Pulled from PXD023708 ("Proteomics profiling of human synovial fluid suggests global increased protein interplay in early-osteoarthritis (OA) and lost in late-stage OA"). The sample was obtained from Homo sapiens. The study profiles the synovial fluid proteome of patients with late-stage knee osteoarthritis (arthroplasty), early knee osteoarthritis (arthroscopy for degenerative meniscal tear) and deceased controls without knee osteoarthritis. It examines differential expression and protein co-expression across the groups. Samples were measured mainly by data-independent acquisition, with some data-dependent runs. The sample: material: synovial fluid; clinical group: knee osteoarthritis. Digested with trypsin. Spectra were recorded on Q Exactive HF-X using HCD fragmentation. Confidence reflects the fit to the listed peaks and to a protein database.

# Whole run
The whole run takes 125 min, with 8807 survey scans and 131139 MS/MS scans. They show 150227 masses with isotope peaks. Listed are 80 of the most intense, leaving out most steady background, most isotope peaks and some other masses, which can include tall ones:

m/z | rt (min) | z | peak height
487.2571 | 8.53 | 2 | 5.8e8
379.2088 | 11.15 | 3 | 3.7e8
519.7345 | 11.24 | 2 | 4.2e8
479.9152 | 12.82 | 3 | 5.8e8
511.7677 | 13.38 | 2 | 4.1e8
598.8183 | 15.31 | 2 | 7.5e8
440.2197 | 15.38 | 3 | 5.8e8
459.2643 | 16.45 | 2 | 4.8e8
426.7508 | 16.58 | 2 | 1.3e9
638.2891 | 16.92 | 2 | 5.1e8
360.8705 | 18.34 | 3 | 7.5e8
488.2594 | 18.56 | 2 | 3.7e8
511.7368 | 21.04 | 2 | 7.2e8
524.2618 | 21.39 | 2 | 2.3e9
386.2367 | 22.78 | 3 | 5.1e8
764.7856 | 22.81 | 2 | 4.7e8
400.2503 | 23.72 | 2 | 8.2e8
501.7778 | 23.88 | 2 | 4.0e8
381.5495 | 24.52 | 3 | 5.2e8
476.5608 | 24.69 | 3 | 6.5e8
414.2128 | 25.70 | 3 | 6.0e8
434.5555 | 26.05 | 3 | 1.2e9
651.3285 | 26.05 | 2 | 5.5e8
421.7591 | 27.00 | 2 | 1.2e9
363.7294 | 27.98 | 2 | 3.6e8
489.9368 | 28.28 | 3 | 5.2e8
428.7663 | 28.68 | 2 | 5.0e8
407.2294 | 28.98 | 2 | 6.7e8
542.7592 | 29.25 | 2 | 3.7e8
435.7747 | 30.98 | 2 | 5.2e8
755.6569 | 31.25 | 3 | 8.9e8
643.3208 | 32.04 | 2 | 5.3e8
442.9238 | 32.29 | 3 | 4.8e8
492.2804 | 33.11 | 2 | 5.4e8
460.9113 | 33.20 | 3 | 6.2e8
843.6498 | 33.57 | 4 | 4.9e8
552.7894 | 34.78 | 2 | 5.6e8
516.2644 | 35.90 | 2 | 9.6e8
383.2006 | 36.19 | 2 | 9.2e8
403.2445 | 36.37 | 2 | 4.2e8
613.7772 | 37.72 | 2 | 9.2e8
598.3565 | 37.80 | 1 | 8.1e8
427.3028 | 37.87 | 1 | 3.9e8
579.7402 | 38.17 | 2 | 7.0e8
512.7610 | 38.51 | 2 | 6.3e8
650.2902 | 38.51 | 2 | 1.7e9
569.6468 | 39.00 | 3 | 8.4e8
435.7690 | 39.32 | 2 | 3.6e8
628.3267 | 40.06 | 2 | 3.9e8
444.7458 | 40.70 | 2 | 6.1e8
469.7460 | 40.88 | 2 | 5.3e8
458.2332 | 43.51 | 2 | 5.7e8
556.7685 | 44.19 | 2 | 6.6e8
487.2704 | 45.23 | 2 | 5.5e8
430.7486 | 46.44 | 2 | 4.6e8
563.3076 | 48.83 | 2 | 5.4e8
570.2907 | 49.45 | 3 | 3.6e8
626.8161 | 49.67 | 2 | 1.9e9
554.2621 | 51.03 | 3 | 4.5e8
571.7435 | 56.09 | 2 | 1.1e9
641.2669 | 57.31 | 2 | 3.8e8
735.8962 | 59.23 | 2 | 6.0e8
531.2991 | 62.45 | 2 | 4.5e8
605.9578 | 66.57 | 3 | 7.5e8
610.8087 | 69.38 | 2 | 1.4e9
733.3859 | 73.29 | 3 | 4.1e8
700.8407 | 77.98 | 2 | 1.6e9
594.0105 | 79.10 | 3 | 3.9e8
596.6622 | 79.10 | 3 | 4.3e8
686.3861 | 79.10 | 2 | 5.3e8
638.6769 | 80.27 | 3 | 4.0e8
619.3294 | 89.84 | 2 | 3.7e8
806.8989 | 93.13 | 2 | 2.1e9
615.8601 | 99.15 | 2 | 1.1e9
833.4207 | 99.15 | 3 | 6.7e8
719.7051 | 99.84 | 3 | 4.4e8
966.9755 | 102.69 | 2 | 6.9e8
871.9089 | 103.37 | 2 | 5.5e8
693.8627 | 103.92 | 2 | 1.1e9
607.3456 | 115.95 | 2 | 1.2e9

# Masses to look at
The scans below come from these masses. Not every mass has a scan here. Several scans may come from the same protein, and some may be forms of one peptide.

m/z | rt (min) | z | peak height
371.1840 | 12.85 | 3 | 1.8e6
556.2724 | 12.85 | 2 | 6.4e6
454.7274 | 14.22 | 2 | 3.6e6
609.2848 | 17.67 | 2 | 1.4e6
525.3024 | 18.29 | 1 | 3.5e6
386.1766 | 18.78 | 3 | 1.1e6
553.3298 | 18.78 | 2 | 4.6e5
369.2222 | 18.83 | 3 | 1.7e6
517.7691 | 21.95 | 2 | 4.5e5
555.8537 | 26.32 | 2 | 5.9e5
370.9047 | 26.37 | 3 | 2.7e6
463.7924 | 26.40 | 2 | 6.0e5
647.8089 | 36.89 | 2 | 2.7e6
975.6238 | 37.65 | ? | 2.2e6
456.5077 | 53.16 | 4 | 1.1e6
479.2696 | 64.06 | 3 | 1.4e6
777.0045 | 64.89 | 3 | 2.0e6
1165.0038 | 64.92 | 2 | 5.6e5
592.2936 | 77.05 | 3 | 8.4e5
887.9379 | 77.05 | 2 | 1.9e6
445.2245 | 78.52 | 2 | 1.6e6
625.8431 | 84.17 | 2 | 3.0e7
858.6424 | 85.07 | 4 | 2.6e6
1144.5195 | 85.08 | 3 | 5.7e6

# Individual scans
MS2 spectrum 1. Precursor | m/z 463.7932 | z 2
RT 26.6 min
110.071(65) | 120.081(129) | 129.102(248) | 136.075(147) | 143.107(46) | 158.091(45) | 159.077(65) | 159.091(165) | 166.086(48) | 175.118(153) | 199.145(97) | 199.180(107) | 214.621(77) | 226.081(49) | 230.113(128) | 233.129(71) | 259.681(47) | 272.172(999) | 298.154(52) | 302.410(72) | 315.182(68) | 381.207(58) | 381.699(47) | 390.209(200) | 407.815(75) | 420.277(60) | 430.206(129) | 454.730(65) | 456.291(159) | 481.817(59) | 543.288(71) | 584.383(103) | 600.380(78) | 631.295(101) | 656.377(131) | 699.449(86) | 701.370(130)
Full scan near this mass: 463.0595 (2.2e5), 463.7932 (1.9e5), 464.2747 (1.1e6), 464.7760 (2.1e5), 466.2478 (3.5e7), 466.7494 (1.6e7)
Candidate peptides:
1) SAALKPALR, probability 99%
Source protein: Apolipoprotein F (APOF, Q13790)
Ions assigned:
158.09 y1-NH3
159.08 b2
175.12 y1
230.11 b3
420.28 y8++
456.29 y4
584.38 y5

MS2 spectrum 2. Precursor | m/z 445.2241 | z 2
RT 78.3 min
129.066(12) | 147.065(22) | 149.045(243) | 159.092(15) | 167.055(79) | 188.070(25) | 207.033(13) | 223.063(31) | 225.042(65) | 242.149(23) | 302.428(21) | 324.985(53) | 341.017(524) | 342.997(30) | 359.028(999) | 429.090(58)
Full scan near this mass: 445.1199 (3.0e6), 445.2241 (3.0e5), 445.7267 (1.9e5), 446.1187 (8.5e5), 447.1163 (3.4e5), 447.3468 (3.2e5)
Candidate peptides: unidentified

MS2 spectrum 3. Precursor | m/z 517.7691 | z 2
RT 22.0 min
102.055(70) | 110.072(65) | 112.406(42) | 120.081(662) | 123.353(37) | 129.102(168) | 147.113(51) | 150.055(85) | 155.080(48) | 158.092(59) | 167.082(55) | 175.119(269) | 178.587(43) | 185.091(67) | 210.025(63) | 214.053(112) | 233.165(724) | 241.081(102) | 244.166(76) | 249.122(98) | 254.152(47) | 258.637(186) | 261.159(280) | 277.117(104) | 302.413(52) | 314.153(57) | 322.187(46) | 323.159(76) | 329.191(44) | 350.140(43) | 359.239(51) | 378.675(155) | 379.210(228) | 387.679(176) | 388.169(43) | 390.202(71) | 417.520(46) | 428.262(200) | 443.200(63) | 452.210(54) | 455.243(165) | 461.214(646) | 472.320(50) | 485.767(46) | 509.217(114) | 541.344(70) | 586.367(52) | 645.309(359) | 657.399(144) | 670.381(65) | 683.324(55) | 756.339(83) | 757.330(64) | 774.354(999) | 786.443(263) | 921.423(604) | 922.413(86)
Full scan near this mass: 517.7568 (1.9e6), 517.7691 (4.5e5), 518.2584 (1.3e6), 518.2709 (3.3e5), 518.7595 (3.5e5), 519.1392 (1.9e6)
Candidate peptides:
1) TM(ox)EANLALR, probability 90%
Source protein: Complement C2 (C2, P06681)
Ions assigned:
102.06 imm. E
158.09 y1-NH3
175.12 y1
185.09 b2-CH4SO
350.14 a3
359.24 y3
472.32 y4
485.77 precursor-CH4SO++
586.37 y5
657.40 y6
786.44 y7

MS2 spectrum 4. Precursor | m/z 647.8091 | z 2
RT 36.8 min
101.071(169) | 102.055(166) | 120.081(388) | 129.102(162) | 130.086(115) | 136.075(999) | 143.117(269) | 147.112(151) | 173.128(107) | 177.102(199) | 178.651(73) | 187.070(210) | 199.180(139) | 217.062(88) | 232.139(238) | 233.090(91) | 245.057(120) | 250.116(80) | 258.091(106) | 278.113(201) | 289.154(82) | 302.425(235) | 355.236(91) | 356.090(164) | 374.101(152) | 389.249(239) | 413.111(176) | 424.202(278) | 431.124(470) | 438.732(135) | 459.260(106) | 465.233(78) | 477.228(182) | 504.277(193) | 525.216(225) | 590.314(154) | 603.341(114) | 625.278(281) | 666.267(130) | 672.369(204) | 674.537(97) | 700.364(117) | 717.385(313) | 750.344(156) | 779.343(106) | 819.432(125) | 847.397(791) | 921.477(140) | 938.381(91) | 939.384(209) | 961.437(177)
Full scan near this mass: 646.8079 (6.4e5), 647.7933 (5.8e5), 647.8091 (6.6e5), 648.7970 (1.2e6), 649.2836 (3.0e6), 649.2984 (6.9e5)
Candidate peptides:
1) GLYNPC(cam)LGSADK, probability 99%
Source protein: Complement C2 (C2, P06681)
Ions assigned:
129.10 y1-H2O
130.09 y1-NH3
136.08 imm. Y
143.12 a2
147.11 y1
424.20 y8++
477.23 y5
590.31 y6
750.34 y7
847.40 y8
961.44 y9

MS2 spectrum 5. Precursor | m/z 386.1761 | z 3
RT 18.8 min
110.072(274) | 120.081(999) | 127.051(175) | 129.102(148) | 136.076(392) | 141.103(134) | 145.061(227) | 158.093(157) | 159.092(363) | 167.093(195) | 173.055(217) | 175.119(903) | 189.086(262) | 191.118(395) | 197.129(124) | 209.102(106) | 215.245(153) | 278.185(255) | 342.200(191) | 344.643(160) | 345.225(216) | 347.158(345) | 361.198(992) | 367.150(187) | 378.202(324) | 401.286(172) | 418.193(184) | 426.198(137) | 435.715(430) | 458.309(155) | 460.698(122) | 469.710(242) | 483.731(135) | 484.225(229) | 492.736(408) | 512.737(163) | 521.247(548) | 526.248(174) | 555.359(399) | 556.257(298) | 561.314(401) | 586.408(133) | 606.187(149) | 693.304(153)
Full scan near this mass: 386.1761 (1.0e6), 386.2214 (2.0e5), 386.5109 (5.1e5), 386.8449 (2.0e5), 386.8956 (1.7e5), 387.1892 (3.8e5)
Candidate peptides:
1) DGNDH(cam)SLWR, probability 75%
Source protein: Complement C2 (C2, P06681), if the peptide is right
Ions assigned:
110.07 imm. H
145.06 a2
158.09 y1-NH3
159.09 imm. W
173.06 b2
175.12 y1
361.20 y2
378.20 y5++
435.72 y6++
483.73 y7-H2O++
484.23 y7-NH3++
492.74 y7++
512.74 y8-NH3++
521.25 y8++
561.31 y4

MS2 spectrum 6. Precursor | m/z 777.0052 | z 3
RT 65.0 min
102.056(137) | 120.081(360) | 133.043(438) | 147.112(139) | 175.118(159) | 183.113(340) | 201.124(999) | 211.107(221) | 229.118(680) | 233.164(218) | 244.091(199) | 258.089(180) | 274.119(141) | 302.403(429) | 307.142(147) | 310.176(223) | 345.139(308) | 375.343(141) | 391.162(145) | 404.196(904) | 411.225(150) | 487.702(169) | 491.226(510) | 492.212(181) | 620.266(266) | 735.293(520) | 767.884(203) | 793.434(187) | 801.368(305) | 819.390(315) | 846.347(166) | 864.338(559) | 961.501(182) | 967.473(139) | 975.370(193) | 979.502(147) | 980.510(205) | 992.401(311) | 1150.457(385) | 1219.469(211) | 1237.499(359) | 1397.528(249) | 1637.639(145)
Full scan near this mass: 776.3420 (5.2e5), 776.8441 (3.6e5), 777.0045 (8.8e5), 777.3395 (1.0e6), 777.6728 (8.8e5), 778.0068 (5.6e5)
Candidate peptides:
1) EVVTDQFLC(cam)SGTQEDESPC(cam)K, probability 99%
Source protein: Complement C2 (C2, P06681)
Ions assigned:
102.06 a1
120.08 imm. F
133.04 imm. C(cam)
147.11 y1
201.12 a2
211.11 b2-H2O
229.12 b2
244.09 int(DQ)
258.09 int(PC(cam))
274.12 int(LC(cam))
307.14 y2
310.18 b3-H2O
345.14 int(TDQ)
391.16 int(DQF)
404.20 y3
411.23 b4-H2O
487.70 y8-H2O++
491.23 y4
620.27 y5
735.29 y6
801.37 b7-H2O
819.39 b7
864.34 y7
975.37 y8-NH3
992.40 y8
1150.46 y10
1219.47 y11-H2O
1237.50 y11
1397.53 y12

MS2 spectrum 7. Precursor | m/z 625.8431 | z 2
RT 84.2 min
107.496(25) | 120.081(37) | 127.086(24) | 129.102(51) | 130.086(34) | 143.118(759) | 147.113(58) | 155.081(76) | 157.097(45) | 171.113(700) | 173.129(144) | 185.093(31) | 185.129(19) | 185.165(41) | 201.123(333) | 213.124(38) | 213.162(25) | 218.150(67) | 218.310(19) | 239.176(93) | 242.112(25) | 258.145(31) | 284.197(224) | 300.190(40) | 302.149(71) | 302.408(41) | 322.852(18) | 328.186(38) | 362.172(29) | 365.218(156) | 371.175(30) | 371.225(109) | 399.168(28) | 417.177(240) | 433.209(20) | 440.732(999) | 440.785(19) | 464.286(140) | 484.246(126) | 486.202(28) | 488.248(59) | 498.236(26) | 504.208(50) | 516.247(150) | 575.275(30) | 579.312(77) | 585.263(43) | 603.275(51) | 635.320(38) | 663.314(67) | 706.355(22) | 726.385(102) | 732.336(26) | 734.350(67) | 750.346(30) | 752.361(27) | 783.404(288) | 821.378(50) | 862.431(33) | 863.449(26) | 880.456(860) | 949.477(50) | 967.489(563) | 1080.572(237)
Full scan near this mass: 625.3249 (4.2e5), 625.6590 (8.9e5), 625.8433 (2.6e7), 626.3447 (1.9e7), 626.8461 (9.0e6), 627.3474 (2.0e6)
Candidate peptides:
1) AVISPGFDVFAK, probability 99%
Source protein: Complement C2 (C2, P06681)
Ions assigned:
120.08 imm. F
127.09 int(PG-CO)
129.10 y1-H2O
130.09 y1-NH3
143.12 a2
147.11 y1
155.08 int(PG)
157.10 int(SP-CO)
171.11 b2
185.09 int(SP)
185.17 int(VI-CO)
201.12 y2-NH3
213.16 int(VI)
218.15 y2
242.11 int(SPG)
284.20 b3
300.19 int(VIS)
302.15 int(PGF)
362.17 int(FDV)
365.22 y3
371.23 b4
417.18 int(PGFD)
433.21 int(DVFA)
440.73 y8++
464.29 y4
484.25 y9++
516.25 int(PGFDV)
579.31 y5
663.31 int(PGFDVF)
726.39 y6
783.40 y7
880.46 y8
949.48 y9-H2O
967.49 y9
1080.57 y10

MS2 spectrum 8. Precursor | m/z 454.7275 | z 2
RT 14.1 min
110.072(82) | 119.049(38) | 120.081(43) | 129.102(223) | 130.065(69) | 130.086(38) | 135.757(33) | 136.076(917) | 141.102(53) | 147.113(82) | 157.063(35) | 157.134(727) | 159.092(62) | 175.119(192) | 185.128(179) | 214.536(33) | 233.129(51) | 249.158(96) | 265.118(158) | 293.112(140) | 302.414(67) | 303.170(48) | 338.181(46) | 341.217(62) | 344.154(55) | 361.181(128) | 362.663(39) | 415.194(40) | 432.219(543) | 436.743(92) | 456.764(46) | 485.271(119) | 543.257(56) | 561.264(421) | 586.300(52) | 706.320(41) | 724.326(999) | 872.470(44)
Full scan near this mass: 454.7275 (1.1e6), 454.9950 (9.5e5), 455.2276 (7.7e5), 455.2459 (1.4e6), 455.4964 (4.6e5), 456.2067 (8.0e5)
Candidate peptides:
1) ALYEAGER, probability 90%
Source protein: Annexin A1 (ANXA1, P04083)
Ions assigned:
136.08 imm. Y
157.13 a2
175.12 y1
185.13 b2
265.12 int(YE-CO)
293.11 int(YE)
344.15 y3-NH3
361.18 y3
362.66 y6++
415.19 y4-NH3
432.22 y4
543.26 y5-H2O
561.26 y5
706.32 y6-H2O
724.33 y6

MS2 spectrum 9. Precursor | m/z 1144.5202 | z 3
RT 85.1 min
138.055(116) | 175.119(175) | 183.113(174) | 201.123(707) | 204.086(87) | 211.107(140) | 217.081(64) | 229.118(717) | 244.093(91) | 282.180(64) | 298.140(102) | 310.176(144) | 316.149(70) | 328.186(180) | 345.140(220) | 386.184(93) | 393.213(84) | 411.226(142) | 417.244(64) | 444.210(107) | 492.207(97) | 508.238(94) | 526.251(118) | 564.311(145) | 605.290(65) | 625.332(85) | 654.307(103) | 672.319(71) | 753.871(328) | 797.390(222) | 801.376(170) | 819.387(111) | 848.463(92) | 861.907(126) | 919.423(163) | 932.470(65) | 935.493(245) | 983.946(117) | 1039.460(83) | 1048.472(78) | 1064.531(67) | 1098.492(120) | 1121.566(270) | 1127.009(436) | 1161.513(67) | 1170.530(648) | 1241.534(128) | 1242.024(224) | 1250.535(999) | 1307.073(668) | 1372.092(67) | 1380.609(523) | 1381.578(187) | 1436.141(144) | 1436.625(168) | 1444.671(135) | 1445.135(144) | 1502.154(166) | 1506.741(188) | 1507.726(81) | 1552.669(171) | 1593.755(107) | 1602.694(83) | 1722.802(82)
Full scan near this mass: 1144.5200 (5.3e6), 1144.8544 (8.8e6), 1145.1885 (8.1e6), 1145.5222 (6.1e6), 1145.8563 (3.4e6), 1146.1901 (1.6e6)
Compared with scan 6, this peptide measures about 1102.55 Da heavier. Shared peaks include scan 6's b2 and b7. Moved by the same mass: scan 6's y3 to 1506.74 (y14 here), y4 to 1593.76 (y15 here), y5 to 1722.80 (y16 here).
Candidate peptides:
1) EVVTDQFLC(cam)SGTQEDESPC(cam)KGESGGAVFLER, probability 99%
Source protein: Complement C2 (C2, P06681)
Ions assigned:
175.12 y1
201.12 a2
211.11 b2-H2O
217.08 int(TD)
229.12 b2
244.09 int(DQ)
298.14 int(VTD-H2O)
310.18 b3-H2O
316.15 int(VTD)
328.19 b3
345.14 int(TDQ)
386.18 int(PC(cam)K)
411.23 b4-H2O
417.24 y3
444.21 int(VTDQ)
492.21 int(TDQF)
526.25 b5-H2O
564.31 y4
625.33 y12++
654.31 b6-H2O
672.32 b6
753.87 y14++
797.39 y15++
801.38 b7-H2O
819.39 b7
848.46 y8
861.91 y16++
919.42 y17++
932.47 b8
935.49 y9
983.95 y18++
1039.46 y19-NH3++
1064.53 y10
1098.49 y20++
1121.57 y11
1127.01 y21++
1161.51 b10-H2O
1170.53 y22++
1241.53 y23-H2O++
1242.02 y23-NH3++
1250.54 y23++
1307.07 y24++
1372.09 y25-NH3++
1380.61 y25++
1436.14 y26-NH3++
1502.15 y27++
1506.74 y14
1552.67 y28++
1593.76 y15
1722.80 y16

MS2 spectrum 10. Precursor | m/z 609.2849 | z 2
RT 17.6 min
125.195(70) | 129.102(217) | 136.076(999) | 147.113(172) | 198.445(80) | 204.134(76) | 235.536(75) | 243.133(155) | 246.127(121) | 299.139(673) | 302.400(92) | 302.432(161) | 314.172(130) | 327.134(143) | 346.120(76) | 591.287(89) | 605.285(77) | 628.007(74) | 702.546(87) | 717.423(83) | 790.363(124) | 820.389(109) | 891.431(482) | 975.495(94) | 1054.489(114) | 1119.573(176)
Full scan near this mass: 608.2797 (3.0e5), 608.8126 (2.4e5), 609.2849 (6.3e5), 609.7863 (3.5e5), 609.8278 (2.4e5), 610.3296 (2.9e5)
Candidate peptides:
1) YYATQNC(cam)LGK, probability 99%
Source protein: Apolipoprotein F (APOF, Q13790)
Ions assigned:
129.10 y1-H2O
136.08 imm. Y
147.11 y1
204.13 y2
299.14 a2
327.13 b2
591.29 y5
820.39 y7
891.43 y8
1054.49 y9

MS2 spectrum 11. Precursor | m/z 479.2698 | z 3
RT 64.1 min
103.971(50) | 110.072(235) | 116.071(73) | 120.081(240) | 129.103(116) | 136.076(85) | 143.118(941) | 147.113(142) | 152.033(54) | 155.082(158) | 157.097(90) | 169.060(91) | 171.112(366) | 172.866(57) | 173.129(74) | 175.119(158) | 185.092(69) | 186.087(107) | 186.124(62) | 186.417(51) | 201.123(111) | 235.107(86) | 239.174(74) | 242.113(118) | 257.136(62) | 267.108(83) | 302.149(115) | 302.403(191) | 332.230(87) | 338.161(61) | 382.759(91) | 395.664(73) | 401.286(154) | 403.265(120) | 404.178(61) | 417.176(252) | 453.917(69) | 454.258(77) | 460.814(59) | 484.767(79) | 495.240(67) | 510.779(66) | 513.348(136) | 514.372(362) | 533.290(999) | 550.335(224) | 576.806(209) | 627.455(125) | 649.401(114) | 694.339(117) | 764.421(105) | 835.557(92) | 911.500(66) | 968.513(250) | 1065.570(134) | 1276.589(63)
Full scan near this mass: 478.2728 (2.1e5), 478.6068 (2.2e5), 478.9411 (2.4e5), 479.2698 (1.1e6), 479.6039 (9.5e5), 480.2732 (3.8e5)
Compared with scan 7, this peptide measures about 185.12 Da heavier. Recurring here: scan 7's b2 and y1. Shifted by that mass: scan 7's y2 to 403.27 (y3 here), y3 to 550.34 (y4 here), y4 to 649.40 (y5 here), y5 to 764.42 (y6 here), y6 to 911.50 (y7 here).
Candidate peptides:
1) AVISPGFDVFAK(cam)K, probability 90%
Source protein: Complement C2 (C2, P06681)
Ions assigned:
120.08 imm. F
129.10 y1-H2O
143.12 a2
147.11 y1
155.08 int(PG)
157.10 int(SP-CO)
171.11 b2
173.13 int(IS-CO)
185.09 int(SP)
201.12 int(IS)
242.11 int(SPG)
302.15 int(PGF)
332.23 y2
403.27 y3
417.18 int(PGFD)
484.77 y8++
533.29 y9++
550.34 y4
576.81 y10++
649.40 y5
764.42 y6
911.50 y7
968.51 y8
1065.57 y9

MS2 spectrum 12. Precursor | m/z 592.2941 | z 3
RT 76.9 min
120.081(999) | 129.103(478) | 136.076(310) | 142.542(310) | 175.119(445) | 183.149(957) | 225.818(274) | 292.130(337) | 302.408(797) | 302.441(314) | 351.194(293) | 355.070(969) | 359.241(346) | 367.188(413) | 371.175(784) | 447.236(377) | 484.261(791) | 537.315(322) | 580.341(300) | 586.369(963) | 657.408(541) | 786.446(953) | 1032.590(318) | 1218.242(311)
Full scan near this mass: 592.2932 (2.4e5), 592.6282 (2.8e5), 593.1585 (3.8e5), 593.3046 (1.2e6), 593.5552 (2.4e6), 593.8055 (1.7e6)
Against scan 3, this peptide measures about 740.34 Da heavier. The peaks in common include that scan's y1, y3, y5, y6 and y7.
Candidate peptides:
1) PIC(cam)LPC(cam)TM(ox)EANLALR, probability 95%
Source protein: Complement C2 (C2, P06681)
Ions assigned:
175.12 y1
183.15 a2
359.24 y3
371.18 b3
484.26 b4
586.37 y5
657.41 y6
786.45 y7

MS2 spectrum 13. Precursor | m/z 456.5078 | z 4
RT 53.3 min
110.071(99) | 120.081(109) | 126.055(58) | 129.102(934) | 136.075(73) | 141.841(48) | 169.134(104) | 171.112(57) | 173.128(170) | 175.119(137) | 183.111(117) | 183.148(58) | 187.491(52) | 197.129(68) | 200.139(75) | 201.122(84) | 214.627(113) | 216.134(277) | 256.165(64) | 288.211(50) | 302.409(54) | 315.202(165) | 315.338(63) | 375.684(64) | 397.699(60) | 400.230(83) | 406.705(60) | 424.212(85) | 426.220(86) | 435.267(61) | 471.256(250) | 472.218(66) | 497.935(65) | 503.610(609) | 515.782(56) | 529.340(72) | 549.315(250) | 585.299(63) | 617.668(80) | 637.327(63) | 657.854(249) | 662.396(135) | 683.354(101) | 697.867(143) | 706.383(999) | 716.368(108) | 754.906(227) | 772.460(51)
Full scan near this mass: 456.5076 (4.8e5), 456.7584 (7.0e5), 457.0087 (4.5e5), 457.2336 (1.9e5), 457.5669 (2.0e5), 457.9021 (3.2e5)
Candidate peptides:
1) SKVPPPRDFHINLFR, probability 99%
Source protein: Complement C2 (C2, P06681)
Ions assigned:
110.07 imm. H
120.08 imm. F
169.13 int(VP-CO)
175.12 y1
197.13 int(VP)
216.13 b2
315.20 b3
400.23 y6++
435.27 y3
471.26 y11+++
503.61 y12+++
549.32 y4
657.85 y10++
662.40 y5
697.87 y11-NH3++
706.38 y11++
754.91 y12++

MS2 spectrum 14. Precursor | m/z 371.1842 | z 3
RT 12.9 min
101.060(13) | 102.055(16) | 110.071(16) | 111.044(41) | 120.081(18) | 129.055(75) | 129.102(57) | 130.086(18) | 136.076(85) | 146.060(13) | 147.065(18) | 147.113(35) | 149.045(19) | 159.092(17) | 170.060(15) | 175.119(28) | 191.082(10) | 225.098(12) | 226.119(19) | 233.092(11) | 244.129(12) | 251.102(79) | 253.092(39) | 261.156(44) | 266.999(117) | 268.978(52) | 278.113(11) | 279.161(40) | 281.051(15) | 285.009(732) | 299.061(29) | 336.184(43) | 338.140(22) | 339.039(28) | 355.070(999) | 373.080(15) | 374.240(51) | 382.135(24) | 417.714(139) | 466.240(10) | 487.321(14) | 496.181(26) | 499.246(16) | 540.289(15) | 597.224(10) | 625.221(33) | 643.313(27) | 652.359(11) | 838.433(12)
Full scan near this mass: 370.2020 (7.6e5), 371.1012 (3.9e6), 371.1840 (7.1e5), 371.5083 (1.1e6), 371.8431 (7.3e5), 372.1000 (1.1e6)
Candidate peptides:
1) DHENELLNK, probability 90%
Source protein: Complement C2 (C2, P06681)
Ions assigned:
102.06 imm. E
110.07 imm. H
129.10 y1-H2O
130.09 y1-NH3
147.11 y1
225.10 a2
244.13 y2-NH3
253.09 b2
261.16 y2
374.24 y3
382.14 b3
487.32 y4
496.18 b4
597.22 a5
625.22 b5

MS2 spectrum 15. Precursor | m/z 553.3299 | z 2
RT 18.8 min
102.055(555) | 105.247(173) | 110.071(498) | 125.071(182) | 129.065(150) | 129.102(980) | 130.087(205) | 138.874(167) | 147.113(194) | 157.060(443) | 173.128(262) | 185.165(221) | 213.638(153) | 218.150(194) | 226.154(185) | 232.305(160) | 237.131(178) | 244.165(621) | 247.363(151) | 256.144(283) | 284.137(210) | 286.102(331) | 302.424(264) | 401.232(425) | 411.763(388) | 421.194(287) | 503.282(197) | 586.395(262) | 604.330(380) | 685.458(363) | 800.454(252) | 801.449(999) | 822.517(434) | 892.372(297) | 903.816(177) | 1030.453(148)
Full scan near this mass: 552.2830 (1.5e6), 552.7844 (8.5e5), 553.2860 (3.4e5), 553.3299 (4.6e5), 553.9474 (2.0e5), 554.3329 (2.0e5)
Candidate peptides:
1) PWHVTIKPK, probability 99%
Source protein: Complement C2 (C2, P06681)
Ions assigned:
110.07 imm. H
129.10 y1-H2O
130.09 y1-NH3
147.11 y1
226.15 y2-H2O
244.17 y2
256.14 a2
284.14 b2
411.76 y7++
421.19 b3
586.40 y5
685.46 y6
822.52 y7

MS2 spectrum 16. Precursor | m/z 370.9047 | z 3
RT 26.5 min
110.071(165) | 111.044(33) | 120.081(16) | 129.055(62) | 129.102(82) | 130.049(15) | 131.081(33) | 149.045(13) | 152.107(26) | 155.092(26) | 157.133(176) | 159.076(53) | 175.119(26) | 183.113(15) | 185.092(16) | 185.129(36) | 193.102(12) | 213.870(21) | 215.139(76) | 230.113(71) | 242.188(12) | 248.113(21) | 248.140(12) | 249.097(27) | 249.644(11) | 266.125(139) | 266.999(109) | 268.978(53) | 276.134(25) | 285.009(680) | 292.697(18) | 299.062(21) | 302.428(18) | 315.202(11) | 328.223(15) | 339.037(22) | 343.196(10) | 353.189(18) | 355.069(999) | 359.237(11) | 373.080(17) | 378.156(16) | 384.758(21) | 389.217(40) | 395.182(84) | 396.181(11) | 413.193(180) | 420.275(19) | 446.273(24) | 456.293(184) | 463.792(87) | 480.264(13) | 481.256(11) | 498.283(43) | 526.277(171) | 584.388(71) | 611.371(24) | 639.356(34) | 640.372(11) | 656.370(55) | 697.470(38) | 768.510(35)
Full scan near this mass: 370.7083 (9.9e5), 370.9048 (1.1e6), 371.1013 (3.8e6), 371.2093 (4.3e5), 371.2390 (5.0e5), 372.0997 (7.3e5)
Compared with scan 1, this peptide measures about 184.12 Da heavier. The peaks in common include scan 1's y1, y4, y5 and y8++. Shifted by that mass: scan 1's b2 to 343.20 (b4 here).
Candidate peptides:
1) AISAALKPALR, probability 99%
Source protein: Apolipoprotein F (APOF, Q13790)
Ions assigned:
157.13 a2
175.12 y1
185.13 b2
292.70 y5++
315.20 a4
343.20 b4
359.24 y3
384.76 y7++
420.28 y8++
456.29 y4
463.79 y9++
584.39 y5
697.47 y6
768.51 y7

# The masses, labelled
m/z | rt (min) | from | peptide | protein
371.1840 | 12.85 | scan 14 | DHENELLNK | C2
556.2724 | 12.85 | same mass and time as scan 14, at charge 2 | DHENELLNK | C2
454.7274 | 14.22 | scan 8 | ALYEAGER | ANXA1
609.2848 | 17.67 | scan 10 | YYATQNC(cam)LGK | APOF
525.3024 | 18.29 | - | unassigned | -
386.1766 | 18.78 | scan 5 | DGNDH(cam)SLWR (uncertain) | C2, if the peptide is right
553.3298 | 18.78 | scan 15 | PWHVTIKPK | C2
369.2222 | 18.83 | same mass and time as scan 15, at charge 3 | PWHVTIKPK | C2
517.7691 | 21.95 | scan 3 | TM(ox)EANLALR | C2
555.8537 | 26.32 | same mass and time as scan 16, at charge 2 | AISAALKPALR | APOF
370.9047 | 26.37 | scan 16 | AISAALKPALR | APOF
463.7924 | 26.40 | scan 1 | SAALKPALR | APOF
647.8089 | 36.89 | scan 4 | GLYNPC(cam)LGSADK | C2
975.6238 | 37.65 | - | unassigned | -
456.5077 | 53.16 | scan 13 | SKVPPPRDFHINLFR | C2
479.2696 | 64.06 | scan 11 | AVISPGFDVFAK(cam)K | C2
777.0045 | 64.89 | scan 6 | EVVTDQFLC(cam)SGTQEDESPC(cam)K | C2
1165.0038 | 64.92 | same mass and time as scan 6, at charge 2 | EVVTDQFLC(cam)SGTQEDESPC(cam)K | C2
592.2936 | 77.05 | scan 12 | PIC(cam)LPC(cam)TM(ox)EANLALR | C2
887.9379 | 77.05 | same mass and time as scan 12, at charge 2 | PIC(cam)LPC(cam)TM(ox)EANLALR | C2
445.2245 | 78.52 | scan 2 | unassigned | -
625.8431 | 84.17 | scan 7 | AVISPGFDVFAK | C2
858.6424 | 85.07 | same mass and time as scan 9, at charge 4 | EVVTDQFLC(cam)SGTQEDESPC(cam)KGESGGAVFLER | C2
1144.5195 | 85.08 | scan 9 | EVVTDQFLC(cam)SGTQEDESPC(cam)KGESGGAVFLER | C2

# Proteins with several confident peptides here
- Scans 1, 10 and 16: 3 peptides of Apolipoprotein F (APOF, Q13790). These scans cover residues 200-209 and 240-250 of its 326 residues.
- Scans 3, 4, 6, 7, 9, 11, 12, 13, 14 and 15: 10 peptides of Complement C2 (C2, P06681). These scans cover residues 479-487, 538-550, 579-593, 602-610, 657-687, 700-711 and 720-734 of its 752 residues. Scan 5 may belong here too.